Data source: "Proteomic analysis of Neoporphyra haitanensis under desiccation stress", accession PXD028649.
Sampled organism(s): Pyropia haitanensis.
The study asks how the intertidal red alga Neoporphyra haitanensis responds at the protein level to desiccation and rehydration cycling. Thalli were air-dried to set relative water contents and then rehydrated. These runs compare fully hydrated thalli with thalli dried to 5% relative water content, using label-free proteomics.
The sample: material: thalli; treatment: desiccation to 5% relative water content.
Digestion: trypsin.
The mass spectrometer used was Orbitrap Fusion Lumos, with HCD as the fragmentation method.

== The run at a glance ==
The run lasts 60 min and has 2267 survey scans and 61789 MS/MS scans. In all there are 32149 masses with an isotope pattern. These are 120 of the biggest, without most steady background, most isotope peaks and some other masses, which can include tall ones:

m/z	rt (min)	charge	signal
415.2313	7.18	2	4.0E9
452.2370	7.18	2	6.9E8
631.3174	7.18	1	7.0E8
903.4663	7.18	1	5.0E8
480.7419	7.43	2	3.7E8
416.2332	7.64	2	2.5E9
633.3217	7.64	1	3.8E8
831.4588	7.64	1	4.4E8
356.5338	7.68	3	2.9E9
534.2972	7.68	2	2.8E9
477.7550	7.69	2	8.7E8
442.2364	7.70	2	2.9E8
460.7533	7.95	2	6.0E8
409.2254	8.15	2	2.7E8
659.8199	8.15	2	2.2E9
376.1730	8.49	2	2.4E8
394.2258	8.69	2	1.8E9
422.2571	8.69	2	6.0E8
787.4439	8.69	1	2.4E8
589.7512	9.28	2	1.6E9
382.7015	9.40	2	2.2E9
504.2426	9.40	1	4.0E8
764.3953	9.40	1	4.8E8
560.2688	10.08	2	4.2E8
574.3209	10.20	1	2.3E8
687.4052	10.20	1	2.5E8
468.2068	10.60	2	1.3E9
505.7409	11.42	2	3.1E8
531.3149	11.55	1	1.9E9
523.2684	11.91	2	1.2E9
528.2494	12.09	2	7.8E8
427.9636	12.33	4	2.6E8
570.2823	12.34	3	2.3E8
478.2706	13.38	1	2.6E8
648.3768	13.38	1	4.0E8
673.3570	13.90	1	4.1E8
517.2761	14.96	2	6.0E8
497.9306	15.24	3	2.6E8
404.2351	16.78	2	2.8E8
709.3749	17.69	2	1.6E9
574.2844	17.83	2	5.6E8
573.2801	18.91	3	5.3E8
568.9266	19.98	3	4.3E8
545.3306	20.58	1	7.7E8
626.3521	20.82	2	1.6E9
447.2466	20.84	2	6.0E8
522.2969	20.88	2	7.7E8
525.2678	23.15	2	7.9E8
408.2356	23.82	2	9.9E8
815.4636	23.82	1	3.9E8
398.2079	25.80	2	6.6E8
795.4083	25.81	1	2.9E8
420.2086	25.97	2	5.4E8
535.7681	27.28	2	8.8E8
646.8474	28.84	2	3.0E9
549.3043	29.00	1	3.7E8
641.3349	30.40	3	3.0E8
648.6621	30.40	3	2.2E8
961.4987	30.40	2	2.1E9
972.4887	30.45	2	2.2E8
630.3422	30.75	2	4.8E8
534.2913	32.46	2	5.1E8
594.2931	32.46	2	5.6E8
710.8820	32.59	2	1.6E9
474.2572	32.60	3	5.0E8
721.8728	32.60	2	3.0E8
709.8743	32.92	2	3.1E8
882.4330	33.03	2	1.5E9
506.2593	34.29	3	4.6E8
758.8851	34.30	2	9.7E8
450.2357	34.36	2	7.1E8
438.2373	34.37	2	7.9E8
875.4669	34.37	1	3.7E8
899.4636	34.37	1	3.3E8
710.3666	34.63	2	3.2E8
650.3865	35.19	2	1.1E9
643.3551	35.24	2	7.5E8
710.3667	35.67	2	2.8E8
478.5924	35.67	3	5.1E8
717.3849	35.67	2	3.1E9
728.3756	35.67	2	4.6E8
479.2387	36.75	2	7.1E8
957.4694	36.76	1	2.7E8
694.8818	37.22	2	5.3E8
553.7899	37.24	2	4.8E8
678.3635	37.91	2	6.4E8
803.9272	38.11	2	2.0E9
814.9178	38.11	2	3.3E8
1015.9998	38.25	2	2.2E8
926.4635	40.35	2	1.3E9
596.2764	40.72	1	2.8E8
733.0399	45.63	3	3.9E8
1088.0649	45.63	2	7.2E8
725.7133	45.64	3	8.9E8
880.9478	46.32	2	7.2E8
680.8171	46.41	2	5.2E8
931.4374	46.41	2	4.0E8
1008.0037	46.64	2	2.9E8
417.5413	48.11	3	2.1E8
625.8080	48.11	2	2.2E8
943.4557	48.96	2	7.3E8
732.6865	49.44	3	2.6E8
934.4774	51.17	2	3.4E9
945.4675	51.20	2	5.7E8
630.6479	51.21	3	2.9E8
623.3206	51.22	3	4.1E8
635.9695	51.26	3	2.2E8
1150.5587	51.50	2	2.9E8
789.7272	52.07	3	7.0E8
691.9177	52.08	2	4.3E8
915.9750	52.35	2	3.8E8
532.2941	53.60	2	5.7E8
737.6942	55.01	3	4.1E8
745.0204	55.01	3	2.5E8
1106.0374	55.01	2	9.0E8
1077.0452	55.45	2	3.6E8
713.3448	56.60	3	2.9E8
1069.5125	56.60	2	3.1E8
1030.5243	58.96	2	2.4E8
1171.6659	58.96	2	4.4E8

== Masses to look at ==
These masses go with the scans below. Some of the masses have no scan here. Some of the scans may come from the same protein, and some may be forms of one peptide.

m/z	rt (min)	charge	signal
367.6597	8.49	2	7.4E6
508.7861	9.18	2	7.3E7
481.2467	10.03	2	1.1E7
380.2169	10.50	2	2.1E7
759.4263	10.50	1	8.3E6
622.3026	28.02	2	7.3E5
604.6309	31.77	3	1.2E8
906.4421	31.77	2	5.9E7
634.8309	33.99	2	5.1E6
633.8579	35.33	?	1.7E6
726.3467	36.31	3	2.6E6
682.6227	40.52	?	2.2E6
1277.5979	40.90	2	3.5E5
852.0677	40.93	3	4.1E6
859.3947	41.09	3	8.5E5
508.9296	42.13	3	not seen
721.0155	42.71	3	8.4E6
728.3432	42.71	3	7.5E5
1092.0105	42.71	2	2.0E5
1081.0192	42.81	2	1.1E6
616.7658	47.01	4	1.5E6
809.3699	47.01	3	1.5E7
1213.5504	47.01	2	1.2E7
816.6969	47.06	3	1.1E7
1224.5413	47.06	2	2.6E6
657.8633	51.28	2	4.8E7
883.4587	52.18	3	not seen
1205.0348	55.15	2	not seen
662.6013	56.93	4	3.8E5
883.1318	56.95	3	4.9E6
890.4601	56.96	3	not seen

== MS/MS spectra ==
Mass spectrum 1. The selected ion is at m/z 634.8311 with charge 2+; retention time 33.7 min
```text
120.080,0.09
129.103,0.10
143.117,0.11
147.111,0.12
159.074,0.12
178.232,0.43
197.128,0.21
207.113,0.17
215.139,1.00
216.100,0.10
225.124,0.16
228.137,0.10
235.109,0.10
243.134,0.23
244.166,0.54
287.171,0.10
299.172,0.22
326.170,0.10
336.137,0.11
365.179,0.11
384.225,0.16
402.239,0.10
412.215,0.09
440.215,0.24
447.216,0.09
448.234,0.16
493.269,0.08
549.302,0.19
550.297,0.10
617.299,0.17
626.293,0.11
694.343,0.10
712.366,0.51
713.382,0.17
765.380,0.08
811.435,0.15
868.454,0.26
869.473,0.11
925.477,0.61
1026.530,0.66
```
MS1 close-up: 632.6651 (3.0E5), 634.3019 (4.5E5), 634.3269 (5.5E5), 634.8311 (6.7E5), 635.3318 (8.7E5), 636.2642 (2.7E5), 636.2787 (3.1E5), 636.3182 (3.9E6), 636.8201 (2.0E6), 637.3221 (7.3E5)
Interpreted peaks:
* 147.111 = y1
* 244.166 = y2
* 402.239 = y4
* 549.302 = y5
* 712.366 = y6
* 811.435 = y7
* 868.454 = y8
* 925.477 = y9
* 1026.530 = y10
* 243.134 = b2
* 129.103 = y1-H2O
* 384.225 = y4-H2O
* 225.124 = b2-H2O
* 326.170 = b3-H2O
* 440.215 = b5-H2O
* 215.139 = a2
* 216.100 = internal TGG
* 120.080 = immonium F
Proposed sequence: ELTGGVYFGTPK
Chance of being right: 99%
Source protein: Uncharacterized protein (I4F81_007017, A0ACC3C419, Pyropia yezoensis)

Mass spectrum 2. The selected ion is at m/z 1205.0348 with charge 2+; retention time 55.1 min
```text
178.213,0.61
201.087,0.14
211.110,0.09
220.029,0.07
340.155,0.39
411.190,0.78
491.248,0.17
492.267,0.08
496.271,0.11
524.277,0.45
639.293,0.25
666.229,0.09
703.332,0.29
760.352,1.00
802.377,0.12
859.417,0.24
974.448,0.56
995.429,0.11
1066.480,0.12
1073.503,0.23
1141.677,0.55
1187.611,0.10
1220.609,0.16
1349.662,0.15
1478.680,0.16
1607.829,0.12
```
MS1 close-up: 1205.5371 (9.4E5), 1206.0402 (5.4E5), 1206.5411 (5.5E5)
Interpreted peaks:
* 491.248 = y4
* 703.332 = y6
* 760.352 = y7
* 859.417 = y8
* 974.448 = y9
* 1073.503 = y10
* 1220.609 = y11
* 1478.680 = y13
* 211.110 = b2
* 340.155 = b3
* 411.190 = b4
* 524.277 = b5
* 639.293 = b6
* 802.377 = b7
* 201.087 = internal EA
Proposed sequence: (pyro)-QVEAIDYEEEFVDVGPDSQEK
Chance of being right: 99%
Source protein: Uncharacterized protein (I4F81_010066, A0ACC3CC76, Pyropia yezoensis)

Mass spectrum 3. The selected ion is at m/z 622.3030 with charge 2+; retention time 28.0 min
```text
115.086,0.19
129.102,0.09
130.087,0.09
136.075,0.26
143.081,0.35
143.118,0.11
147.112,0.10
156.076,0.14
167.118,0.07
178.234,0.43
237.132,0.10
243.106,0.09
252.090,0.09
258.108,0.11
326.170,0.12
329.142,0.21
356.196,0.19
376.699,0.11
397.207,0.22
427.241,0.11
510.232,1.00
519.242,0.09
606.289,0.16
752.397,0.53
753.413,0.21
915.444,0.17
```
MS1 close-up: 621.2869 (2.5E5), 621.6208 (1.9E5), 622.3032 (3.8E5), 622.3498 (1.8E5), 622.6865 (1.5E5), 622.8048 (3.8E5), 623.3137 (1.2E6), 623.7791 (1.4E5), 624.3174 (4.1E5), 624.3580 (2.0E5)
Interpreted peaks:
* 156.076 = y1
* 243.106 = y2
* 356.196 = y3
* 752.397 = y7
* 376.699 = y7²⁺
* 915.444 = y8
* 143.081 = b2
* 329.142 = b4
* 115.086 = a2
* 258.108 = internal AAD
* 326.170 = internal PEV
* 397.207 = internal PEVA
* 136.075 = immonium Y
Proposed sequence: AAADYPEVALSH
Chance of being right: 99%
Source protein: Uncharacterized protein (I4F81_007017, A0ACC3C419, Pyropia yezoensis)

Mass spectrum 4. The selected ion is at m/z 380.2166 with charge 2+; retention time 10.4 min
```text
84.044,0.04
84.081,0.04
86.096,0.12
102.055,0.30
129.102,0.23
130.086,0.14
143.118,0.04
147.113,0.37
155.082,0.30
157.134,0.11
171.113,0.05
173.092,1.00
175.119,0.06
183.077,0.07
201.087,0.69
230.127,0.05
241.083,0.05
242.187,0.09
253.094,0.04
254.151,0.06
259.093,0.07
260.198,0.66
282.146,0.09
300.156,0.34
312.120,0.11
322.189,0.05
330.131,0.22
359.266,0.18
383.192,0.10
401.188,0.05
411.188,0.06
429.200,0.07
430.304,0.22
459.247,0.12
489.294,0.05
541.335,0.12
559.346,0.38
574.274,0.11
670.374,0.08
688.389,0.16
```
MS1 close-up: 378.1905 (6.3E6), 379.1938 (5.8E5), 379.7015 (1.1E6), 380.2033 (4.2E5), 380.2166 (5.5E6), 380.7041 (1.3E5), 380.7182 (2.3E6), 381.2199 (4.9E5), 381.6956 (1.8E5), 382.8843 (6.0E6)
Interpreted peaks:
* 147.113 = y1
* 260.198 = y2
* 359.266 = y3
* 430.304 = y4
* 559.346 = y5
* 688.389 = y6
* 201.087 = b2
* 330.131 = b3
* 129.102 = y1-H2O
* 130.086 = y1-NH3
* 242.187 = y2-H2O
* 541.335 = y5-H2O
* 670.374 = y6-H2O
* 183.077 = b2-H2O
* 312.120 = b3-H2O
* 173.092 = a2
* 143.118 = internal AV-CO
* 171.113 = internal AV
* 241.083 = internal EE-H2O
* 259.093 = internal EE
* 282.146 = internal EAV-H2O
* 300.156 = internal EAV
* 429.200 = internal EEAV
* 84.044 = immonium E-H2O
* 84.081 = immonium K-NH3
* 86.096 = immonium L/I
* 102.055 = immonium E
Proposed sequence: AEEAVLK
Chance of being right: 99%
Source protein: Uncharacterized protein (I4F81_010066, A0ACC3CC76, Pyropia yezoensis)

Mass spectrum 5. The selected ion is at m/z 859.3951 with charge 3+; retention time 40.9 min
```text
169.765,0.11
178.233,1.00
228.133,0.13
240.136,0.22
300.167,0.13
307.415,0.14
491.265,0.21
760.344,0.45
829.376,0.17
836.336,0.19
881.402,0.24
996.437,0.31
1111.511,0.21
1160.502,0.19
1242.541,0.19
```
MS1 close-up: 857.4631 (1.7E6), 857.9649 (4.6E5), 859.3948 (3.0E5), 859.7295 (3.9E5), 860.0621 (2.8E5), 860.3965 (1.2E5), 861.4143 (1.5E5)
Interpreted peaks:
* 760.344 = y7
* 996.437 = y9
* 1242.541 = y11
* 1160.502 = y20²⁺
* 240.136 = b2-NH3
Proposed sequence: KQVEAIDYEEEFVDVGPDSQEK and a sodium ion in place of a proton (+21.982 Da), position not fixed by the fragments
Chance of being right: 40%
Source protein: Uncharacterized protein (I4F81_010066, A0ACC3CC76, Pyropia yezoensis), if the peptide is right

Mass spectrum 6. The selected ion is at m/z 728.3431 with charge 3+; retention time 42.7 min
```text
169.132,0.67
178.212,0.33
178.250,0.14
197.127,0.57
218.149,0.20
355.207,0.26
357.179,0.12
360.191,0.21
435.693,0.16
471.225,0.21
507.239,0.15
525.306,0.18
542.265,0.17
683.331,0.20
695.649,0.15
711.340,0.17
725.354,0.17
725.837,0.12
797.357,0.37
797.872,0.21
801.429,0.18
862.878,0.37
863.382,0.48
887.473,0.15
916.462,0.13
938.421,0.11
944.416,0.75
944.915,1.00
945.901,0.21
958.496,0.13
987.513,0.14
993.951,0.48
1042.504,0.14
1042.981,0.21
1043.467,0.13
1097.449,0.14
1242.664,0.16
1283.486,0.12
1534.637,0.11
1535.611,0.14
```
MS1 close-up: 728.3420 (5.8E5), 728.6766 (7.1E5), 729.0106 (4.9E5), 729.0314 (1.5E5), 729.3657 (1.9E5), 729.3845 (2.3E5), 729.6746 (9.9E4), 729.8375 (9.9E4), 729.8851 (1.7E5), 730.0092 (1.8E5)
Interpreted peaks:
* 218.149 = y2
* 355.207 = y3
* 525.306 = y5
* 801.429 = y7
* 916.462 = y8
* 797.357 = y15²⁺
* 862.878 = y16²⁺
* 944.416 = y17²⁺
* 993.951 = y18²⁺
* 197.127 = b2
* 1097.449 = b10
* 169.132 = a2
* 360.191 = internal PVY
* 863.382 = y16²⁺ isotope
* 944.915 = y17²⁺ isotope
Proposed sequence: VPVYMGSPEDVADFEAVHAK plus a sodium ion in place of a proton (+21.982 Da), site not determined
Chance of being right: 90%
Source protein: fructose-bisphosphatase (A0A0A1ED22, Pyropia haitanensis)

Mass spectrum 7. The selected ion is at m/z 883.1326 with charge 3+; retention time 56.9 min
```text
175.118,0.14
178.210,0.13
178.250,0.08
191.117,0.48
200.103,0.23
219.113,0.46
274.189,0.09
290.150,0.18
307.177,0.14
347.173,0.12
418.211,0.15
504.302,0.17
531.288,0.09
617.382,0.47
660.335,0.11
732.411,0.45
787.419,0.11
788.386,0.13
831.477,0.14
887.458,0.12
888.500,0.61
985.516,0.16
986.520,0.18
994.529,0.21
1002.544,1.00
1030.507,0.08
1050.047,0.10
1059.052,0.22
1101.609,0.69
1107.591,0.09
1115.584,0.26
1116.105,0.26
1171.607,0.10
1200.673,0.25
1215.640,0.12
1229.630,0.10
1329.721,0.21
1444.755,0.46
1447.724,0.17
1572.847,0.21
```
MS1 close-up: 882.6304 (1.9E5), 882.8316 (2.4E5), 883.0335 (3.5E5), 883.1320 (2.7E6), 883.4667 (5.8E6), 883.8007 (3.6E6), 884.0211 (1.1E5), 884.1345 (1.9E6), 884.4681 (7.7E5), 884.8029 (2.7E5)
Interpreted peaks:
* 175.118 = y1
* 274.189 = y2
* 504.302 = y4
* 617.382 = y5
* 732.411 = y6
* 831.477 = y7
* 888.500 = y8
* 1002.544 = y9
* 1101.609 = y10
* 1200.673 = y11
* 1329.721 = y12
* 1444.755 = y13
* 1572.847 = y14
* 994.529 = y19²⁺
* 1059.052 = y20²⁺
* 1115.584 = y21²⁺
* 219.113 = b2
* 290.150 = b3
* 418.211 = b4
* 531.288 = b5
* 660.335 = b6
* 788.386 = b8
* 1447.724 = b14
* 985.516 = y9-NH3
* 1050.047 = y20-H2O²⁺
* 191.117 = a2
* 200.103 = internal AQ
* 347.173 = internal FAQ
* 986.520 = y9-NH3 isotope
Proposed sequence: AFAQLEGASSLKDEVVNGVDLMVVR
Chance of being right: 99%
Source protein: Uncharacterized protein (I4F81_007017, A0ACC3C419, Pyropia yezoensis)

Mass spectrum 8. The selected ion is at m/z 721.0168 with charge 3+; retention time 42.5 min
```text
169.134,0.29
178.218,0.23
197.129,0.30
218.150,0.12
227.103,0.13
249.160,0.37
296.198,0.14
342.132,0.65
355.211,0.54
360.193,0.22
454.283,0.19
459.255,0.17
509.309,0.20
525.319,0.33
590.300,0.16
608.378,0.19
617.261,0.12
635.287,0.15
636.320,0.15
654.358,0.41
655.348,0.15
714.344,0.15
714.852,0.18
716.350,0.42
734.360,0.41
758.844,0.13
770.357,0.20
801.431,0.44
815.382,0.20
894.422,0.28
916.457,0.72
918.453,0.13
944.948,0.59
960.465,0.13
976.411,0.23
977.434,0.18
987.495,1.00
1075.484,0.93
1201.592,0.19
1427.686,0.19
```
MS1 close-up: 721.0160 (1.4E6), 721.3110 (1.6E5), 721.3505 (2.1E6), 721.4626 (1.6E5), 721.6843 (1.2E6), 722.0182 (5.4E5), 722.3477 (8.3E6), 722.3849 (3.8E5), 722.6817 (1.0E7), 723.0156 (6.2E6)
Relative to scan 6, this peptide measures about 21.98 Da lighter. Recurring here: that scan's b2, y2, y3, y5, y7 and y8. Moved by the same mass: that scan's b10 to 1075.484.
Interpreted peaks:
* 218.150 = y2
* 355.211 = y3
* 454.283 = y4
* 525.319 = y5
* 654.358 = y6
* 801.431 = y7
* 916.457 = y8
* 987.495 = y9
* 1201.592 = y11
* 1427.686 = y13
* 714.344 = y13²⁺
* 197.129 = b2
* 296.198 = b3
* 459.255 = b4
* 590.300 = b5
* 734.360 = b7
* 960.465 = b9
* 1075.484 = b10
* 716.350 = b7-H2O
* 169.134 = a2
* 227.103 = internal PE
* 342.132 = internal PED
* 360.193 = internal PVY
* 635.287 = internal PVYMGS
* 714.852 = y13²⁺ isotope
Proposed sequence: VPVYMGSPEDVADFEAVHAK
Chance of being right: 95%
Source protein: fructose-bisphosphatase (A0A0A1ED22, Pyropia haitanensis)

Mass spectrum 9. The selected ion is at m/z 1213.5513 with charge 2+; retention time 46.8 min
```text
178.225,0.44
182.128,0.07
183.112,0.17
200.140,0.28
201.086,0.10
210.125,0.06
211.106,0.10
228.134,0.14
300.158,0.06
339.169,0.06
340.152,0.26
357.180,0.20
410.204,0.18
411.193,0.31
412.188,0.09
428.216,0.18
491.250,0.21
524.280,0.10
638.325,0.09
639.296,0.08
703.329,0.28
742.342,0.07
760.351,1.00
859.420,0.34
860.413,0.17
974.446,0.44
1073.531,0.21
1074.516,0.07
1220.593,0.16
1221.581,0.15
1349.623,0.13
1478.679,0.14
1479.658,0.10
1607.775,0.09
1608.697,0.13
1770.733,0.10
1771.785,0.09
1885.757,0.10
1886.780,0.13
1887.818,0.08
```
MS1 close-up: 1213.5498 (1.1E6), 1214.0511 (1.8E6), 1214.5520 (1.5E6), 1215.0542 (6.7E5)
Against scan 2, this peptide measures about 17.03 Da heavier. Shared peaks include that scan's y4, y6, y7, y8, y9, y11 and y13. Moved by the same mass: scan 2's b3 to 357.180, b4 to 428.216.
Interpreted peaks:
* 491.250 = y4
* 703.329 = y6
* 760.351 = y7
* 859.420 = y8
* 974.446 = y9
* 1073.531 = y10
* 1220.593 = y11
* 1349.623 = y12
* 1478.679 = y13
* 228.134 = b2
* 357.180 = b3
* 428.216 = b4
* 742.342 = y7-H2O
* 210.125 = b2-H2O
* 211.106 = b2-NH3
* 339.169 = b3-H2O
* 340.152 = b3-NH3
* 410.204 = b4-H2O
* 411.193 = b4-NH3
* 524.280 = b5-NH3
* 638.325 = b6-H2O
* 639.296 = b6-NH3
* 200.140 = a2
* 201.086 = internal EA
* 300.158 = internal VEA
Proposed sequence: QVEAIDYEEEFVDVGPDSQEK
Chance of being right: 99%
Source protein: Uncharacterized protein (I4F81_010066, A0ACC3CC76, Pyropia yezoensis)

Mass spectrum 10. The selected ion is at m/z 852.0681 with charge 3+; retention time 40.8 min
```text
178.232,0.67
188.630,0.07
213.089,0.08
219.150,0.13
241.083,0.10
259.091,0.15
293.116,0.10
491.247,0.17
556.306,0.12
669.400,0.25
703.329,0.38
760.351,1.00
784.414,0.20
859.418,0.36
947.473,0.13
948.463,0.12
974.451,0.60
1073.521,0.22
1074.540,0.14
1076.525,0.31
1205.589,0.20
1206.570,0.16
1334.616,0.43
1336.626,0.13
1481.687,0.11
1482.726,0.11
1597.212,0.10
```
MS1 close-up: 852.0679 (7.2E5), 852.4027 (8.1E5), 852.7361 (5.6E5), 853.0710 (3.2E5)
Relative to scan 9, this peptide measures about 128.09 Da heavier. Shared peaks include that scan's y4, y6, y7, y8, y9 and y10. Moved by the same mass: that scan's b4 to 556.306 (b5 here).
Interpreted peaks:
* 491.247 = y4
* 703.329 = y6
* 760.351 = y7
* 859.418 = y8
* 974.451 = y9
* 1073.521 = y10
* 556.306 = b5
* 669.400 = b6
* 784.414 = b7
* 947.473 = b8
* 1076.525 = b9
* 1205.589 = b10
* 1334.616 = b11
* 1481.687 = b12
* 213.089 = internal PD
* 241.083 = internal EE-H2O
* 259.091 = internal EE
* 293.116 = internal YE
Proposed sequence: KQVEAIDYEEEFVDVGPDSQEK
Chance of being right: 99%
Source protein: Uncharacterized protein (I4F81_010066, A0ACC3CC76, Pyropia yezoensis)

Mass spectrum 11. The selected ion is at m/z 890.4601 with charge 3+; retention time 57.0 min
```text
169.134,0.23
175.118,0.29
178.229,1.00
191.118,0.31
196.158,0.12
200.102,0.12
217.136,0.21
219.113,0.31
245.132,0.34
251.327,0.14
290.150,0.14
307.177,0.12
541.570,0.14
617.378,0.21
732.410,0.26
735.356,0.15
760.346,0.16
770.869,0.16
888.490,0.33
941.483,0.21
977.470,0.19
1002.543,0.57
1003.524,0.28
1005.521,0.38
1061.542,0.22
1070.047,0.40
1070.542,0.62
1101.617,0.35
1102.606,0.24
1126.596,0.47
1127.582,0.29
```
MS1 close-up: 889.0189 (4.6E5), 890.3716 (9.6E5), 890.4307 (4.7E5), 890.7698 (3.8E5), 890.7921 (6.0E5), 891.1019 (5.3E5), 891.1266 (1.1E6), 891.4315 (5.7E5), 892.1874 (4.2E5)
Compared with scan 7, the neutral mass is about 21.98 Da heavier. Recurring here: scan 7's b2, b3, y1, y5, y6, y8, y9 and y10. Shifted by that mass, divided by the ion's charge: scan 7's y19²⁺ to 1005.521, y20²⁺ to 1070.047, y21²⁺ to 1126.596.
Interpreted peaks:
* 175.118 = y1
* 617.378 = y5
* 732.410 = y6
* 888.490 = y8
* 1002.543 = y9
* 1101.617 = y10
* 941.483 = y17²⁺
* 1005.521 = y19²⁺
* 1070.047 = y20²⁺
* 1126.596 = y21²⁺
* 219.113 = b2
* 290.150 = b3
* 735.356 = b14²⁺
* 1061.542 = y20-NH3²⁺
* 191.118 = a2
* 200.102 = internal AQ
* 217.136 = internal LM-CO
* 245.132 = internal LM
* 1070.542 = y20²⁺ isotope
Proposed sequence: AFAQLEGASSLKDEVVNGVDLMVVR with a sodium ion in place of a proton (+21.982 Da) (unlocalised)
Chance of being right: 90%
Source protein: Uncharacterized protein (I4F81_007017, A0ACC3C419, Pyropia yezoensis)

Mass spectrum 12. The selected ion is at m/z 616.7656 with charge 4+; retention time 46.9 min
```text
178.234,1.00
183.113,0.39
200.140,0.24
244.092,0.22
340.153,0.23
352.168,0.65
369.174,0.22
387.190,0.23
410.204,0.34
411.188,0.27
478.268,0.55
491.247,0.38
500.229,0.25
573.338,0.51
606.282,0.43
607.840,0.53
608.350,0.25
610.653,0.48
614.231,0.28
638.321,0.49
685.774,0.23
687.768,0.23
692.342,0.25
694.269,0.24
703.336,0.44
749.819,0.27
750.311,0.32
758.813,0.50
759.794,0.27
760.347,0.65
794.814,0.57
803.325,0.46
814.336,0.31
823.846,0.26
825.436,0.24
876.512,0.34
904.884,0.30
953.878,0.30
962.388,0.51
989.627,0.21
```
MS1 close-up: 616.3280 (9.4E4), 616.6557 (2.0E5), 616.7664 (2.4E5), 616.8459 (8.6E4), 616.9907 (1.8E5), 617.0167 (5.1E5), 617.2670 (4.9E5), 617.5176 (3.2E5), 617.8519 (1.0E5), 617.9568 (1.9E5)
Interpreted peaks:
* 491.247 = y4
* 606.282 = y5
* 703.336 = y6
* 352.168 = y6²⁺
* 760.347 = y7
* 758.813 = y13²⁺
* 904.884 = y15²⁺
* 962.388 = y16²⁺
* 387.190 = y3-NH3
* 749.819 = y13-H2O²⁺
* 750.311 = y13-NH3²⁺
* 814.336 = y14-H2O²⁺
* 953.878 = y16-NH3²⁺
* 340.153 = b3-NH3
* 410.204 = b4-H2O
* 411.188 = b4-NH3
* 638.321 = b6-H2O
* 200.140 = a2
Proposed sequence: QVEAIDYEEEFVDVGPDSQEK, carrying a potassium ion in place of a proton (+37.956 Da) at an undetermined site
Chance of being right: 40%
Source protein: Uncharacterized protein (I4F81_010066, A0ACC3CC76, Pyropia yezoensis), if the peptide is right

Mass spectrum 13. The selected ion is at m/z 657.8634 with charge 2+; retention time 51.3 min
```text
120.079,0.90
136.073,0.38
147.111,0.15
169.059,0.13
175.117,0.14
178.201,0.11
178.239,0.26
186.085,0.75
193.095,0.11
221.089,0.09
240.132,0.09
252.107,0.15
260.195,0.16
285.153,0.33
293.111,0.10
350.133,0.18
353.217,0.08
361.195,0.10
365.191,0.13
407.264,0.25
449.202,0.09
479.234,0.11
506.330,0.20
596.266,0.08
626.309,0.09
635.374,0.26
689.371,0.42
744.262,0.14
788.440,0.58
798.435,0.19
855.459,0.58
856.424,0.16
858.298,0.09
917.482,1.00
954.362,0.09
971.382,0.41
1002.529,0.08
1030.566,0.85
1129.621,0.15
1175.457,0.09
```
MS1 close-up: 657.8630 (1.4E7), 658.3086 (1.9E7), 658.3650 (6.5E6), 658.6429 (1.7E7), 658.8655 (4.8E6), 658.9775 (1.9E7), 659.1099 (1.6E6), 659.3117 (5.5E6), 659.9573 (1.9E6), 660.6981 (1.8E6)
Interpreted peaks:
* 175.117 = y1
* 361.195 = y2
* 689.371 = y5
* 788.440 = y6
* 917.482 = y7
* 1030.566 = y8
* 1129.621 = y9
* 186.085 = b2
* 285.153 = b3
* 169.059 = b2-NH3
Proposed sequence: ANVLEVSQLWR
Chance of being right: 99%
Source protein: Uncharacterized protein (I4F81_007017, A0ACC3C419, Pyropia yezoensis)

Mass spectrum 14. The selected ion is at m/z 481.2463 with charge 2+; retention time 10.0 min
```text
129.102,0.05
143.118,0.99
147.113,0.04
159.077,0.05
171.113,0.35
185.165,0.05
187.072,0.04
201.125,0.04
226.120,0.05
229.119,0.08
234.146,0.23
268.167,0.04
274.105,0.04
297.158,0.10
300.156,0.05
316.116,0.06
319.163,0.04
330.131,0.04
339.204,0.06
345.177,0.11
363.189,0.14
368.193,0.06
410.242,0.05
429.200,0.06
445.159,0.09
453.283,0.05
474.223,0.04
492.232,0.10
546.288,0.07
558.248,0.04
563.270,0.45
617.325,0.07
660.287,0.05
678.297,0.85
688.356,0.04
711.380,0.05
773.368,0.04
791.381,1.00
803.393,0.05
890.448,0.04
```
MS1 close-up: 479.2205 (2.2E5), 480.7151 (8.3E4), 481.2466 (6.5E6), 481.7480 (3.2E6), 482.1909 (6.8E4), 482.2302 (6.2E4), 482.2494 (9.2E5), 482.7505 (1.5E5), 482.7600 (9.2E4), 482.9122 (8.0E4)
Interpreted peaks:
* 147.113 = y1
* 234.146 = y2
* 363.189 = y3
* 492.232 = y4
* 563.270 = y5
* 678.297 = y6
* 791.381 = y7
* 890.448 = y8
* 171.113 = b2
* 129.102 = y1-H2O
* 345.177 = y3-H2O
* 474.223 = y4-H2O
* 660.287 = y6-H2O
* 773.368 = y7-H2O
* 143.118 = a2
* 159.077 = internal DA-CO
* 187.072 = internal DA
* 201.125 = internal ID-CO
* 229.119 = internal ID
* 300.156 = internal IDA
* 316.116 = internal DAE
* 330.131 = internal AEE
* 429.200 = internal IDAE
* 445.159 = internal DAEE
Proposed sequence: AVIDAEESK
Chance of being right: 99%
Source protein: Uncharacterized protein (I4F81_010066, A0ACC3CC76, Pyropia yezoensis)

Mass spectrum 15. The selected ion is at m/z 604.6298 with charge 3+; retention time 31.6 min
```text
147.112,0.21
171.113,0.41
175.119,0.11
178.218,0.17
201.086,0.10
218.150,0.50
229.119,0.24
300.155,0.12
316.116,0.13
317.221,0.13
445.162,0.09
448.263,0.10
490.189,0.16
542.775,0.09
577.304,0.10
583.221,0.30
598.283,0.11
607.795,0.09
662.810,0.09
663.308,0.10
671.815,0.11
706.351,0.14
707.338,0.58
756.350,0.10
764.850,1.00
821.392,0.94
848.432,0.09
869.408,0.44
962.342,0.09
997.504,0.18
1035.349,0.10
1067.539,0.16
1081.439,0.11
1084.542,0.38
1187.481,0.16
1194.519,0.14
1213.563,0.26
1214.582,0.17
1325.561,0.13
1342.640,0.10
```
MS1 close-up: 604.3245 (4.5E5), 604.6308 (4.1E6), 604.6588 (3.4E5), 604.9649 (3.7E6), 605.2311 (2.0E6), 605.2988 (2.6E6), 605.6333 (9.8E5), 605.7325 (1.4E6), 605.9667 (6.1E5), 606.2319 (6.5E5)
Interpreted peaks: no ion series assigned
Proposed sequence: unassigned

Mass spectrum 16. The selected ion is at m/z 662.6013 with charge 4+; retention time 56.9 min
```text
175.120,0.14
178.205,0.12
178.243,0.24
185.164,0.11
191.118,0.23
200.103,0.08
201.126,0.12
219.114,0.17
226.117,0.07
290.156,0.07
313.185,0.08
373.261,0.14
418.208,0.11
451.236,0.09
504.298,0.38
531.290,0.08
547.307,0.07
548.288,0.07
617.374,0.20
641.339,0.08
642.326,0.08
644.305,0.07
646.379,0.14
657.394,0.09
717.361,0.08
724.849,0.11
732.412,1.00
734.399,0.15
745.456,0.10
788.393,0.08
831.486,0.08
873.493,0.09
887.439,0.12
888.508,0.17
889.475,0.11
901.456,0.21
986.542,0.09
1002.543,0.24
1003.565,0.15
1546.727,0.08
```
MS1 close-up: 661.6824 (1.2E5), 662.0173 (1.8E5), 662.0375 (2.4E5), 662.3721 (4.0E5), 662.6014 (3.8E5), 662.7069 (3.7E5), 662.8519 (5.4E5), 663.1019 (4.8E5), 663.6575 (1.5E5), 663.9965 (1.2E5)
Same neutral mass as scan 7, in a different charge state and at about the same time. Recurring here: that scan's b8, y1, y4, y5, y6, y7, y8 and y9.
Interpreted peaks:
* 175.120 = y1
* 373.261 = y3
* 504.298 = y4
* 617.374 = y5
* 732.412 = y6
* 831.486 = y7
* 888.508 = y8
* 1002.543 = y9
* 219.114 = b2
* 418.208 = b4
* 531.290 = b5
* 717.361 = b7
* 788.393 = b8
* 642.326 = b6-H2O
* 191.118 = a2
* 200.103 = internal AQ
* 201.126 = internal SL
Proposed sequence: AFAQLEGASSLKDEVVNGVDLMVVR
Chance of being right: 99%
Source protein: Uncharacterized protein (I4F81_007017, A0ACC3C419, Pyropia yezoensis)

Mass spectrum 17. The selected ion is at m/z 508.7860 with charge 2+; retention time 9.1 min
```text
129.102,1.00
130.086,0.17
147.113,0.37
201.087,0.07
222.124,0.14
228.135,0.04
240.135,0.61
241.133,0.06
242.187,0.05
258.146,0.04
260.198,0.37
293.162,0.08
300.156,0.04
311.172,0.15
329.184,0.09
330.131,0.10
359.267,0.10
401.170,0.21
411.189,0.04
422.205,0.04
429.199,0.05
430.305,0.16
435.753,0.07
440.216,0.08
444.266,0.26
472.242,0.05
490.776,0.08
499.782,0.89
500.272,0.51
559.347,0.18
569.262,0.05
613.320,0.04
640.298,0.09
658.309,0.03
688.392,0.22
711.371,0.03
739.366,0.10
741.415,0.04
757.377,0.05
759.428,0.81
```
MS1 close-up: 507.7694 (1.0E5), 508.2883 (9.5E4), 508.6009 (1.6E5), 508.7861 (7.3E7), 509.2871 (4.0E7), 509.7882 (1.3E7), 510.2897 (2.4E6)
Against scan 4, the neutral mass is about 257.14 Da heavier. The peaks in common include that scan's y1, y2, y3, y4, y5 and y6.
Interpreted peaks:
* 147.113 = y1
* 260.198 = y2
* 359.267 = y3
* 430.305 = y4
* 559.347 = y5
* 688.392 = y6
* 759.428 = y7
* 444.266 = y8²⁺
* 258.146 = b2
* 329.184 = b3
* 658.309 = b6
* 757.377 = b7
* 129.102 = y1-H2O
* 130.086 = y1-NH3
* 242.187 = y2-H2O
* 741.415 = y7-H2O
* 435.753 = y8-NH3²⁺
* 240.135 = b2-H2O
* 311.172 = b3-H2O
* 440.216 = b4-H2O
* 569.262 = b5-H2O
* 640.298 = b6-H2O
* 739.366 = b7-H2O
* 499.782 = precursor-H2O²⁺
* 500.272 = precursor-NH3²⁺
* 201.087 = internal AE
* 300.156 = internal EAV
* 330.131 = internal AEE
* 401.170 = internal AEEA
* 429.199 = internal EEAV
Proposed sequence: EKAEEAVLK
Chance of being right: 99%
Source protein: Uncharacterized protein (I4F81_010066, A0ACC3CC76, Pyropia yezoensis)

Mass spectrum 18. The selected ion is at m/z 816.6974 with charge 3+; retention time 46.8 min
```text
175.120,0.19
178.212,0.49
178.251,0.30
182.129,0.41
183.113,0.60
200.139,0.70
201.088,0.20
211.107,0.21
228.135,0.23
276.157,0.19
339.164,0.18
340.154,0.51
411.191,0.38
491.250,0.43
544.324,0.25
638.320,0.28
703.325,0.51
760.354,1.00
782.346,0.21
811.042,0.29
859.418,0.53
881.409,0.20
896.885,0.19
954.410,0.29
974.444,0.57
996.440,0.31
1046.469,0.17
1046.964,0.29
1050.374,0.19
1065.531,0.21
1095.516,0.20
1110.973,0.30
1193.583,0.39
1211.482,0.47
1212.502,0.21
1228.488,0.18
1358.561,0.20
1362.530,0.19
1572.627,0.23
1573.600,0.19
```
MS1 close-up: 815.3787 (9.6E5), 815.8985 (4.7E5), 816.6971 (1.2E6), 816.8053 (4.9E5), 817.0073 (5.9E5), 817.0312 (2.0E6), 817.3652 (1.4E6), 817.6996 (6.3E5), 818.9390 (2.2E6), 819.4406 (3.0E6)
Relative to scan 9, this peptide measures about 21.98 Da heavier. The peaks in common include scan 9's b2, y4, y6, y7, y8 and y9.
Interpreted peaks:
* 276.157 = y2
* 491.250 = y4
* 703.325 = y6
* 760.354 = y7
* 859.418 = y8
* 974.444 = y9
* 896.885 = y15²⁺
* 954.410 = y16²⁺
* 1046.469 = y18²⁺
* 1110.973 = y19²⁺
* 228.135 = b2
* 1228.488 = b10
* 211.107 = b2-NH3
* 339.164 = b3-H2O
* 340.154 = b3-NH3
* 411.191 = b4-NH3
* 638.320 = b6-H2O
* 1211.482 = b10-NH3
* 1358.561 = b11-NH3
* 1572.627 = b13-NH3
* 200.139 = a2
* 201.088 = internal EA
* 1046.964 = y18²⁺ isotope
Proposed sequence: QVEAIDYEEEFVDVGPDSQEK, carrying a sodium ion in place of a proton (+21.982 Da) at an undetermined site
Chance of being right: 90%
Source protein: Uncharacterized protein (I4F81_010066, A0ACC3CC76, Pyropia yezoensis)

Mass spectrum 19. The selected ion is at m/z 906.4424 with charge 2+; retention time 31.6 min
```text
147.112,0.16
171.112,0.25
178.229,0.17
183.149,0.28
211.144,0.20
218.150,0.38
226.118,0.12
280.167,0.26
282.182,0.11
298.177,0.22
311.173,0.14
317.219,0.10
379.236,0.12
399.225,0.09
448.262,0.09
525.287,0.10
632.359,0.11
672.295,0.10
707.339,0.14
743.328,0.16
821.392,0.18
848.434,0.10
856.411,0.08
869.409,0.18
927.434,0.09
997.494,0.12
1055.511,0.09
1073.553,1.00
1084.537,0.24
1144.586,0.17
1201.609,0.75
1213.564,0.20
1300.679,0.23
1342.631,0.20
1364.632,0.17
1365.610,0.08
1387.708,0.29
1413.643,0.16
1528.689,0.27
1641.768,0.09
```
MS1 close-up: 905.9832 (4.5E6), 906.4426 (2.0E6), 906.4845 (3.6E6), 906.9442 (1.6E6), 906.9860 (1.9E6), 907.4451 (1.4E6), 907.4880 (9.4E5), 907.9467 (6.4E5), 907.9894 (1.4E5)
Interpreted peaks: no ion series assigned
Proposed sequence: unassigned

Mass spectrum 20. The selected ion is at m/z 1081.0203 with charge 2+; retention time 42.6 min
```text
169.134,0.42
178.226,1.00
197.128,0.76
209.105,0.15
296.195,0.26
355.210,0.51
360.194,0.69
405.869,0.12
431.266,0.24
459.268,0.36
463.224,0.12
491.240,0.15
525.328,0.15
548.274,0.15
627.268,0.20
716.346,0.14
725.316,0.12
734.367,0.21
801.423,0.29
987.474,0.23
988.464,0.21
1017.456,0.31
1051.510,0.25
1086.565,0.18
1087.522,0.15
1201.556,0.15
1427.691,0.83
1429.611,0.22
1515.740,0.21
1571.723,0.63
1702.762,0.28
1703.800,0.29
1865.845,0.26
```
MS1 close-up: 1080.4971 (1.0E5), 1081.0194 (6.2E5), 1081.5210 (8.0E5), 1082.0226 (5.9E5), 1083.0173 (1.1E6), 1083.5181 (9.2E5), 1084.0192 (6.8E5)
Same neutral mass as scan 8, at another charge and at about the same time. Recurring here: that scan's b2, b3, b4, b7, y3, y7, y9 and y13.
Interpreted peaks:
* 355.210 = y3
* 801.423 = y7
* 987.474 = y9
* 1086.565 = y10
* 1427.691 = y13
* 1571.723 = y15
* 1702.762 = y16
* 1865.845 = y17
* 197.128 = b2
* 296.195 = b3
* 459.268 = b4
* 734.367 = b7
* 716.346 = b7-H2O
* 169.134 = a2
* 431.266 = a4
* 209.105 = internal HA
* 360.194 = internal PVY
Proposed sequence: VPVYMGSPEDVADFEAVHAK
Chance of being right: 90%
Source protein: fructose-bisphosphatase (A0A0A1ED22, Pyropia haitanensis)

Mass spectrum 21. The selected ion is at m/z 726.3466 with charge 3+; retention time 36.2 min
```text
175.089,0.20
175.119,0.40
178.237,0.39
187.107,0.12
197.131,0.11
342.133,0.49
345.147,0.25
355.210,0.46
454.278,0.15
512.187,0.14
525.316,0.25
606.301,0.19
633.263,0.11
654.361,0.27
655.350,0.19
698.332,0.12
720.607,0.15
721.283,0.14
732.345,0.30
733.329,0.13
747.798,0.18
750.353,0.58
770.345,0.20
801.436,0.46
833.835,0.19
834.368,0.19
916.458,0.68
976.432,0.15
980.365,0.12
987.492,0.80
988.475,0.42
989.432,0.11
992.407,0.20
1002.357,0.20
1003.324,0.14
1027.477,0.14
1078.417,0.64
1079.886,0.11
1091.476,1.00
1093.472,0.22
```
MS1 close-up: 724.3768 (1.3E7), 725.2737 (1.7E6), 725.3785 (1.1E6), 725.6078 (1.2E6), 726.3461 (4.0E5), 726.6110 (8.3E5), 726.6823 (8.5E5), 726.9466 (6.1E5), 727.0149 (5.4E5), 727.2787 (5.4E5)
Compared with scan 8, this peptide measures about 15.99 Da heavier. The peaks in common include that scan's b2, y3, y4, y5, y6, y7, y8 and y9. Shifted by that mass: that scan's b5 to 606.301, b7 to 750.353, b10 to 1091.476.
Interpreted peaks:
* 355.210 = y3
* 454.278 = y4
* 525.316 = y5
* 654.361 = y6
* 801.436 = y7
* 916.458 = y8
* 987.492 = y9
* 197.131 = b2
* 606.301 = b5
* 750.353 = b7
* 1091.476 = b10
* 732.345 = b7-H2O
* 1027.477 = b10-CH4SO
* 342.133 = internal PED
Proposed sequence: VPVYM(ox)GSPEDVADFEAVHAK
Chance of being right: 98%
Source protein: fructose-bisphosphatase (A0A0A1ED22, Pyropia haitanensis)

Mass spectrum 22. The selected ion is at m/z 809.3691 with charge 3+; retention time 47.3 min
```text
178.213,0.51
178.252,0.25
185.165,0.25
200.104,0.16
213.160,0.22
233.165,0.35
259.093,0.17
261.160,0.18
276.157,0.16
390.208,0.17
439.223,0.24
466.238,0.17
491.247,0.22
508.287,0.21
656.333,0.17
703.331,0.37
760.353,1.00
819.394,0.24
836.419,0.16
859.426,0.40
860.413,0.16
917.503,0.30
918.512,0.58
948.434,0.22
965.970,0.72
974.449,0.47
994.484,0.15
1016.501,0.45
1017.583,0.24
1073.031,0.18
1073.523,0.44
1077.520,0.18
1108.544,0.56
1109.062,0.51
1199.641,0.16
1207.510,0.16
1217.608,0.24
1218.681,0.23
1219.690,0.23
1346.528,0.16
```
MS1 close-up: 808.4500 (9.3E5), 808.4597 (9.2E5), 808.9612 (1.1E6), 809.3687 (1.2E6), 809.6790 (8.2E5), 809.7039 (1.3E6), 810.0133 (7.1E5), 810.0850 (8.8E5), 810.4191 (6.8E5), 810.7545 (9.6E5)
Same neutral mass as scan 9, in a different charge state. Shared peaks include scan 9's y4, y6, y7, y8, y9 and y10.
Interpreted peaks:
* 276.157 = y2
* 491.247 = y4
* 703.331 = y6
* 760.353 = y7
* 859.426 = y8
* 974.449 = y9
* 1073.523 = y10
* 656.333 = b6
* 819.394 = b7
* 948.434 = b8
Proposed sequence: QVEAIDYEEEFVDVGPDSQEK
Chance of being right: 99%
Source protein: Uncharacterized protein (I4F81_010066, A0ACC3CC76, Pyropia yezoensis)

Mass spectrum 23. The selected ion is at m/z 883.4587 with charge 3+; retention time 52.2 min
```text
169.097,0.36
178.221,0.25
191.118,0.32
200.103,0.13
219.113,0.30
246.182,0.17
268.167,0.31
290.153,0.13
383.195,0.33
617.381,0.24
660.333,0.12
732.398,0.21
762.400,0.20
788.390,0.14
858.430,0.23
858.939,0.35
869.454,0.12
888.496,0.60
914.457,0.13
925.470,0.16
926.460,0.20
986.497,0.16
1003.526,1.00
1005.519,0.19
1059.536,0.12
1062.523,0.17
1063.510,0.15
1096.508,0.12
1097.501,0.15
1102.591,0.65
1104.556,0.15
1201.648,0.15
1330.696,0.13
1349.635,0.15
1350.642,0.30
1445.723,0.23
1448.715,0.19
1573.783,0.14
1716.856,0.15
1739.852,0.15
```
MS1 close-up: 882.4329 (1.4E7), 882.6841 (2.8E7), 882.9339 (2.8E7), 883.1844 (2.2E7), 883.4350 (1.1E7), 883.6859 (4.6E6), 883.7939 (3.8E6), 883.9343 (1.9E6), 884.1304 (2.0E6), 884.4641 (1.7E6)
Against scan 16, the neutral mass is about 0.98 Da heavier. Shared peaks include scan 16's b2, b8, y5, y6 and y8. Moved by the same mass: scan 16's y9 to 1003.526.
Interpreted peaks:
* 617.381 = y5
* 732.398 = y6
* 888.496 = y8
* 1003.526 = y9
* 1102.591 = y10
* 1201.648 = y11
* 1330.696 = y12
* 1445.723 = y13
* 1059.536 = y20²⁺
* 219.113 = b2
* 290.153 = b3
* 660.333 = b6
* 788.390 = b8
* 986.497 = y9-NH3
* 191.118 = a2
* 200.103 = internal AQ
Proposed sequence: AFAQLEGASSLKDEVVN(deam)GVDLMVVR
Chance of being right: 99%
Source protein: Uncharacterized protein (I4F81_007017, A0ACC3C419, Pyropia yezoensis)

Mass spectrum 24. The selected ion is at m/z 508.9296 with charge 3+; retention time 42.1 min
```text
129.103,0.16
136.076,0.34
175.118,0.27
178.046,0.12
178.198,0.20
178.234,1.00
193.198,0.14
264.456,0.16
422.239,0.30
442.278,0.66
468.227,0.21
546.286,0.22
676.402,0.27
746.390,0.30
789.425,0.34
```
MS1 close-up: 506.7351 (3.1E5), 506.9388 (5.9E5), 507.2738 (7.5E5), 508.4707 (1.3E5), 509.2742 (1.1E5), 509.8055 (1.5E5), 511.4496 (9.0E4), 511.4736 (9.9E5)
Interpreted peaks: no ion series assigned
Proposed sequence: no confident match

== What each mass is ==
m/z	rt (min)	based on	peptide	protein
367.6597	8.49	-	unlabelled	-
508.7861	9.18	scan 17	EKAEEAVLK	Uncharacterized protein (A0ACC3CC76)
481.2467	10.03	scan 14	AVIDAEESK	Uncharacterized protein (A0ACC3CC76)
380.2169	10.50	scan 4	AEEAVLK	Uncharacterized protein (A0ACC3CC76)
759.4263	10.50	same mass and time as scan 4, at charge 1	AEEAVLK	Uncharacterized protein (A0ACC3CC76)
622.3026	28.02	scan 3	AAADYPEVALSH	Uncharacterized protein (A0ACC3C419)
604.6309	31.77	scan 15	unlabelled	-
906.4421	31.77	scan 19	unlabelled	-
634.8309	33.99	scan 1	ELTGGVYFGTPK	Uncharacterized protein (A0ACC3C419)
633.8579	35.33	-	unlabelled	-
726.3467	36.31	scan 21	VPVYM(ox)GSPEDVADFEAVHAK	fructose-bisphosphatase (A0A0A1ED22)
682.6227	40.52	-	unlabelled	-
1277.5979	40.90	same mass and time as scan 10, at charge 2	KQVEAIDYEEEFVDVGPDSQEK	Uncharacterized protein (A0ACC3CC76)
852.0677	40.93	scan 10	KQVEAIDYEEEFVDVGPDSQEK	Uncharacterized protein (A0ACC3CC76)
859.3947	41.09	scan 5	KQVEAIDYEEEFVDVGPDSQEK and a sodium ion in place of a proton (+21.982 Da), position not fixed by the fragments (only a guess)	Uncharacterized protein (A0ACC3CC76), if the peptide is right
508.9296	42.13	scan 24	unlabelled	-
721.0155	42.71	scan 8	VPVYMGSPEDVADFEAVHAK	fructose-bisphosphatase (A0A0A1ED22)
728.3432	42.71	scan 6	VPVYMGSPEDVADFEAVHAK with a sodium ion in place of a proton (+21.982 Da); the site is not settled	fructose-bisphosphatase (A0A0A1ED22)
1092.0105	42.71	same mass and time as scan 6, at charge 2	VPVYMGSPEDVADFEAVHAK plus a sodium ion in place of a proton (+21.982 Da), site not determined	fructose-bisphosphatase (A0A0A1ED22)
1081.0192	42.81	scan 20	VPVYMGSPEDVADFEAVHAK	fructose-bisphosphatase (A0A0A1ED22)
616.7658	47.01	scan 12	QVEAIDYEEEFVDVGPDSQEK + a potassium ion in place of a proton (+37.956 Da) (site open) (only a guess)	Uncharacterized protein (A0ACC3CC76), if the peptide is right
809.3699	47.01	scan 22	QVEAIDYEEEFVDVGPDSQEK	Uncharacterized protein (A0ACC3CC76)
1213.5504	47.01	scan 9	QVEAIDYEEEFVDVGPDSQEK	Uncharacterized protein (A0ACC3CC76)
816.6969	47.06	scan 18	QVEAIDYEEEFVDVGPDSQEK plus a sodium ion in place of a proton (+21.982 Da), site not determined	Uncharacterized protein (A0ACC3CC76)
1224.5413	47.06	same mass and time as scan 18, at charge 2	QVEAIDYEEEFVDVGPDSQEK with a sodium ion in place of a proton (+21.982 Da) (unlocalised)	Uncharacterized protein (A0ACC3CC76)
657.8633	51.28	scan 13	ANVLEVSQLWR	Uncharacterized protein (A0ACC3C419)
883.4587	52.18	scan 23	AFAQLEGASSLKDEVVN(deam)GVDLMVVR	Uncharacterized protein (A0ACC3C419)
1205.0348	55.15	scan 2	(pyro)-QVEAIDYEEEFVDVGPDSQEK	Uncharacterized protein (A0ACC3CC76)
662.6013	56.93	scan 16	AFAQLEGASSLKDEVVNGVDLMVVR	Uncharacterized protein (A0ACC3C419)
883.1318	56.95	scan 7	AFAQLEGASSLKDEVVNGVDLMVVR	Uncharacterized protein (A0ACC3C419)
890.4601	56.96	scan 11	AFAQLEGASSLKDEVVNGVDLMVVR + a sodium ion in place of a proton (+21.982 Da) (site open)	Uncharacterized protein (A0ACC3C419)

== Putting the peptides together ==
- Scans 1, 3, 7, 11, 13, 16 and 23: 4 peptides of Uncharacterized protein (I4F81_007017, A0ACC3C419, Pyropia yezoensis). These scans cover residues 188-224, 272-282 and 288-299 of its 442 residues.
- Scans 2, 4, 9, 10, 14, 17, 18 and 22: 5 peptides of Uncharacterized protein (I4F81_010066, A0ACC3CC76, Pyropia yezoensis). These scans cover residues 77-98, 118-126 and 134-142 of its 179 residues. Scans 5 and 12 may belong here too.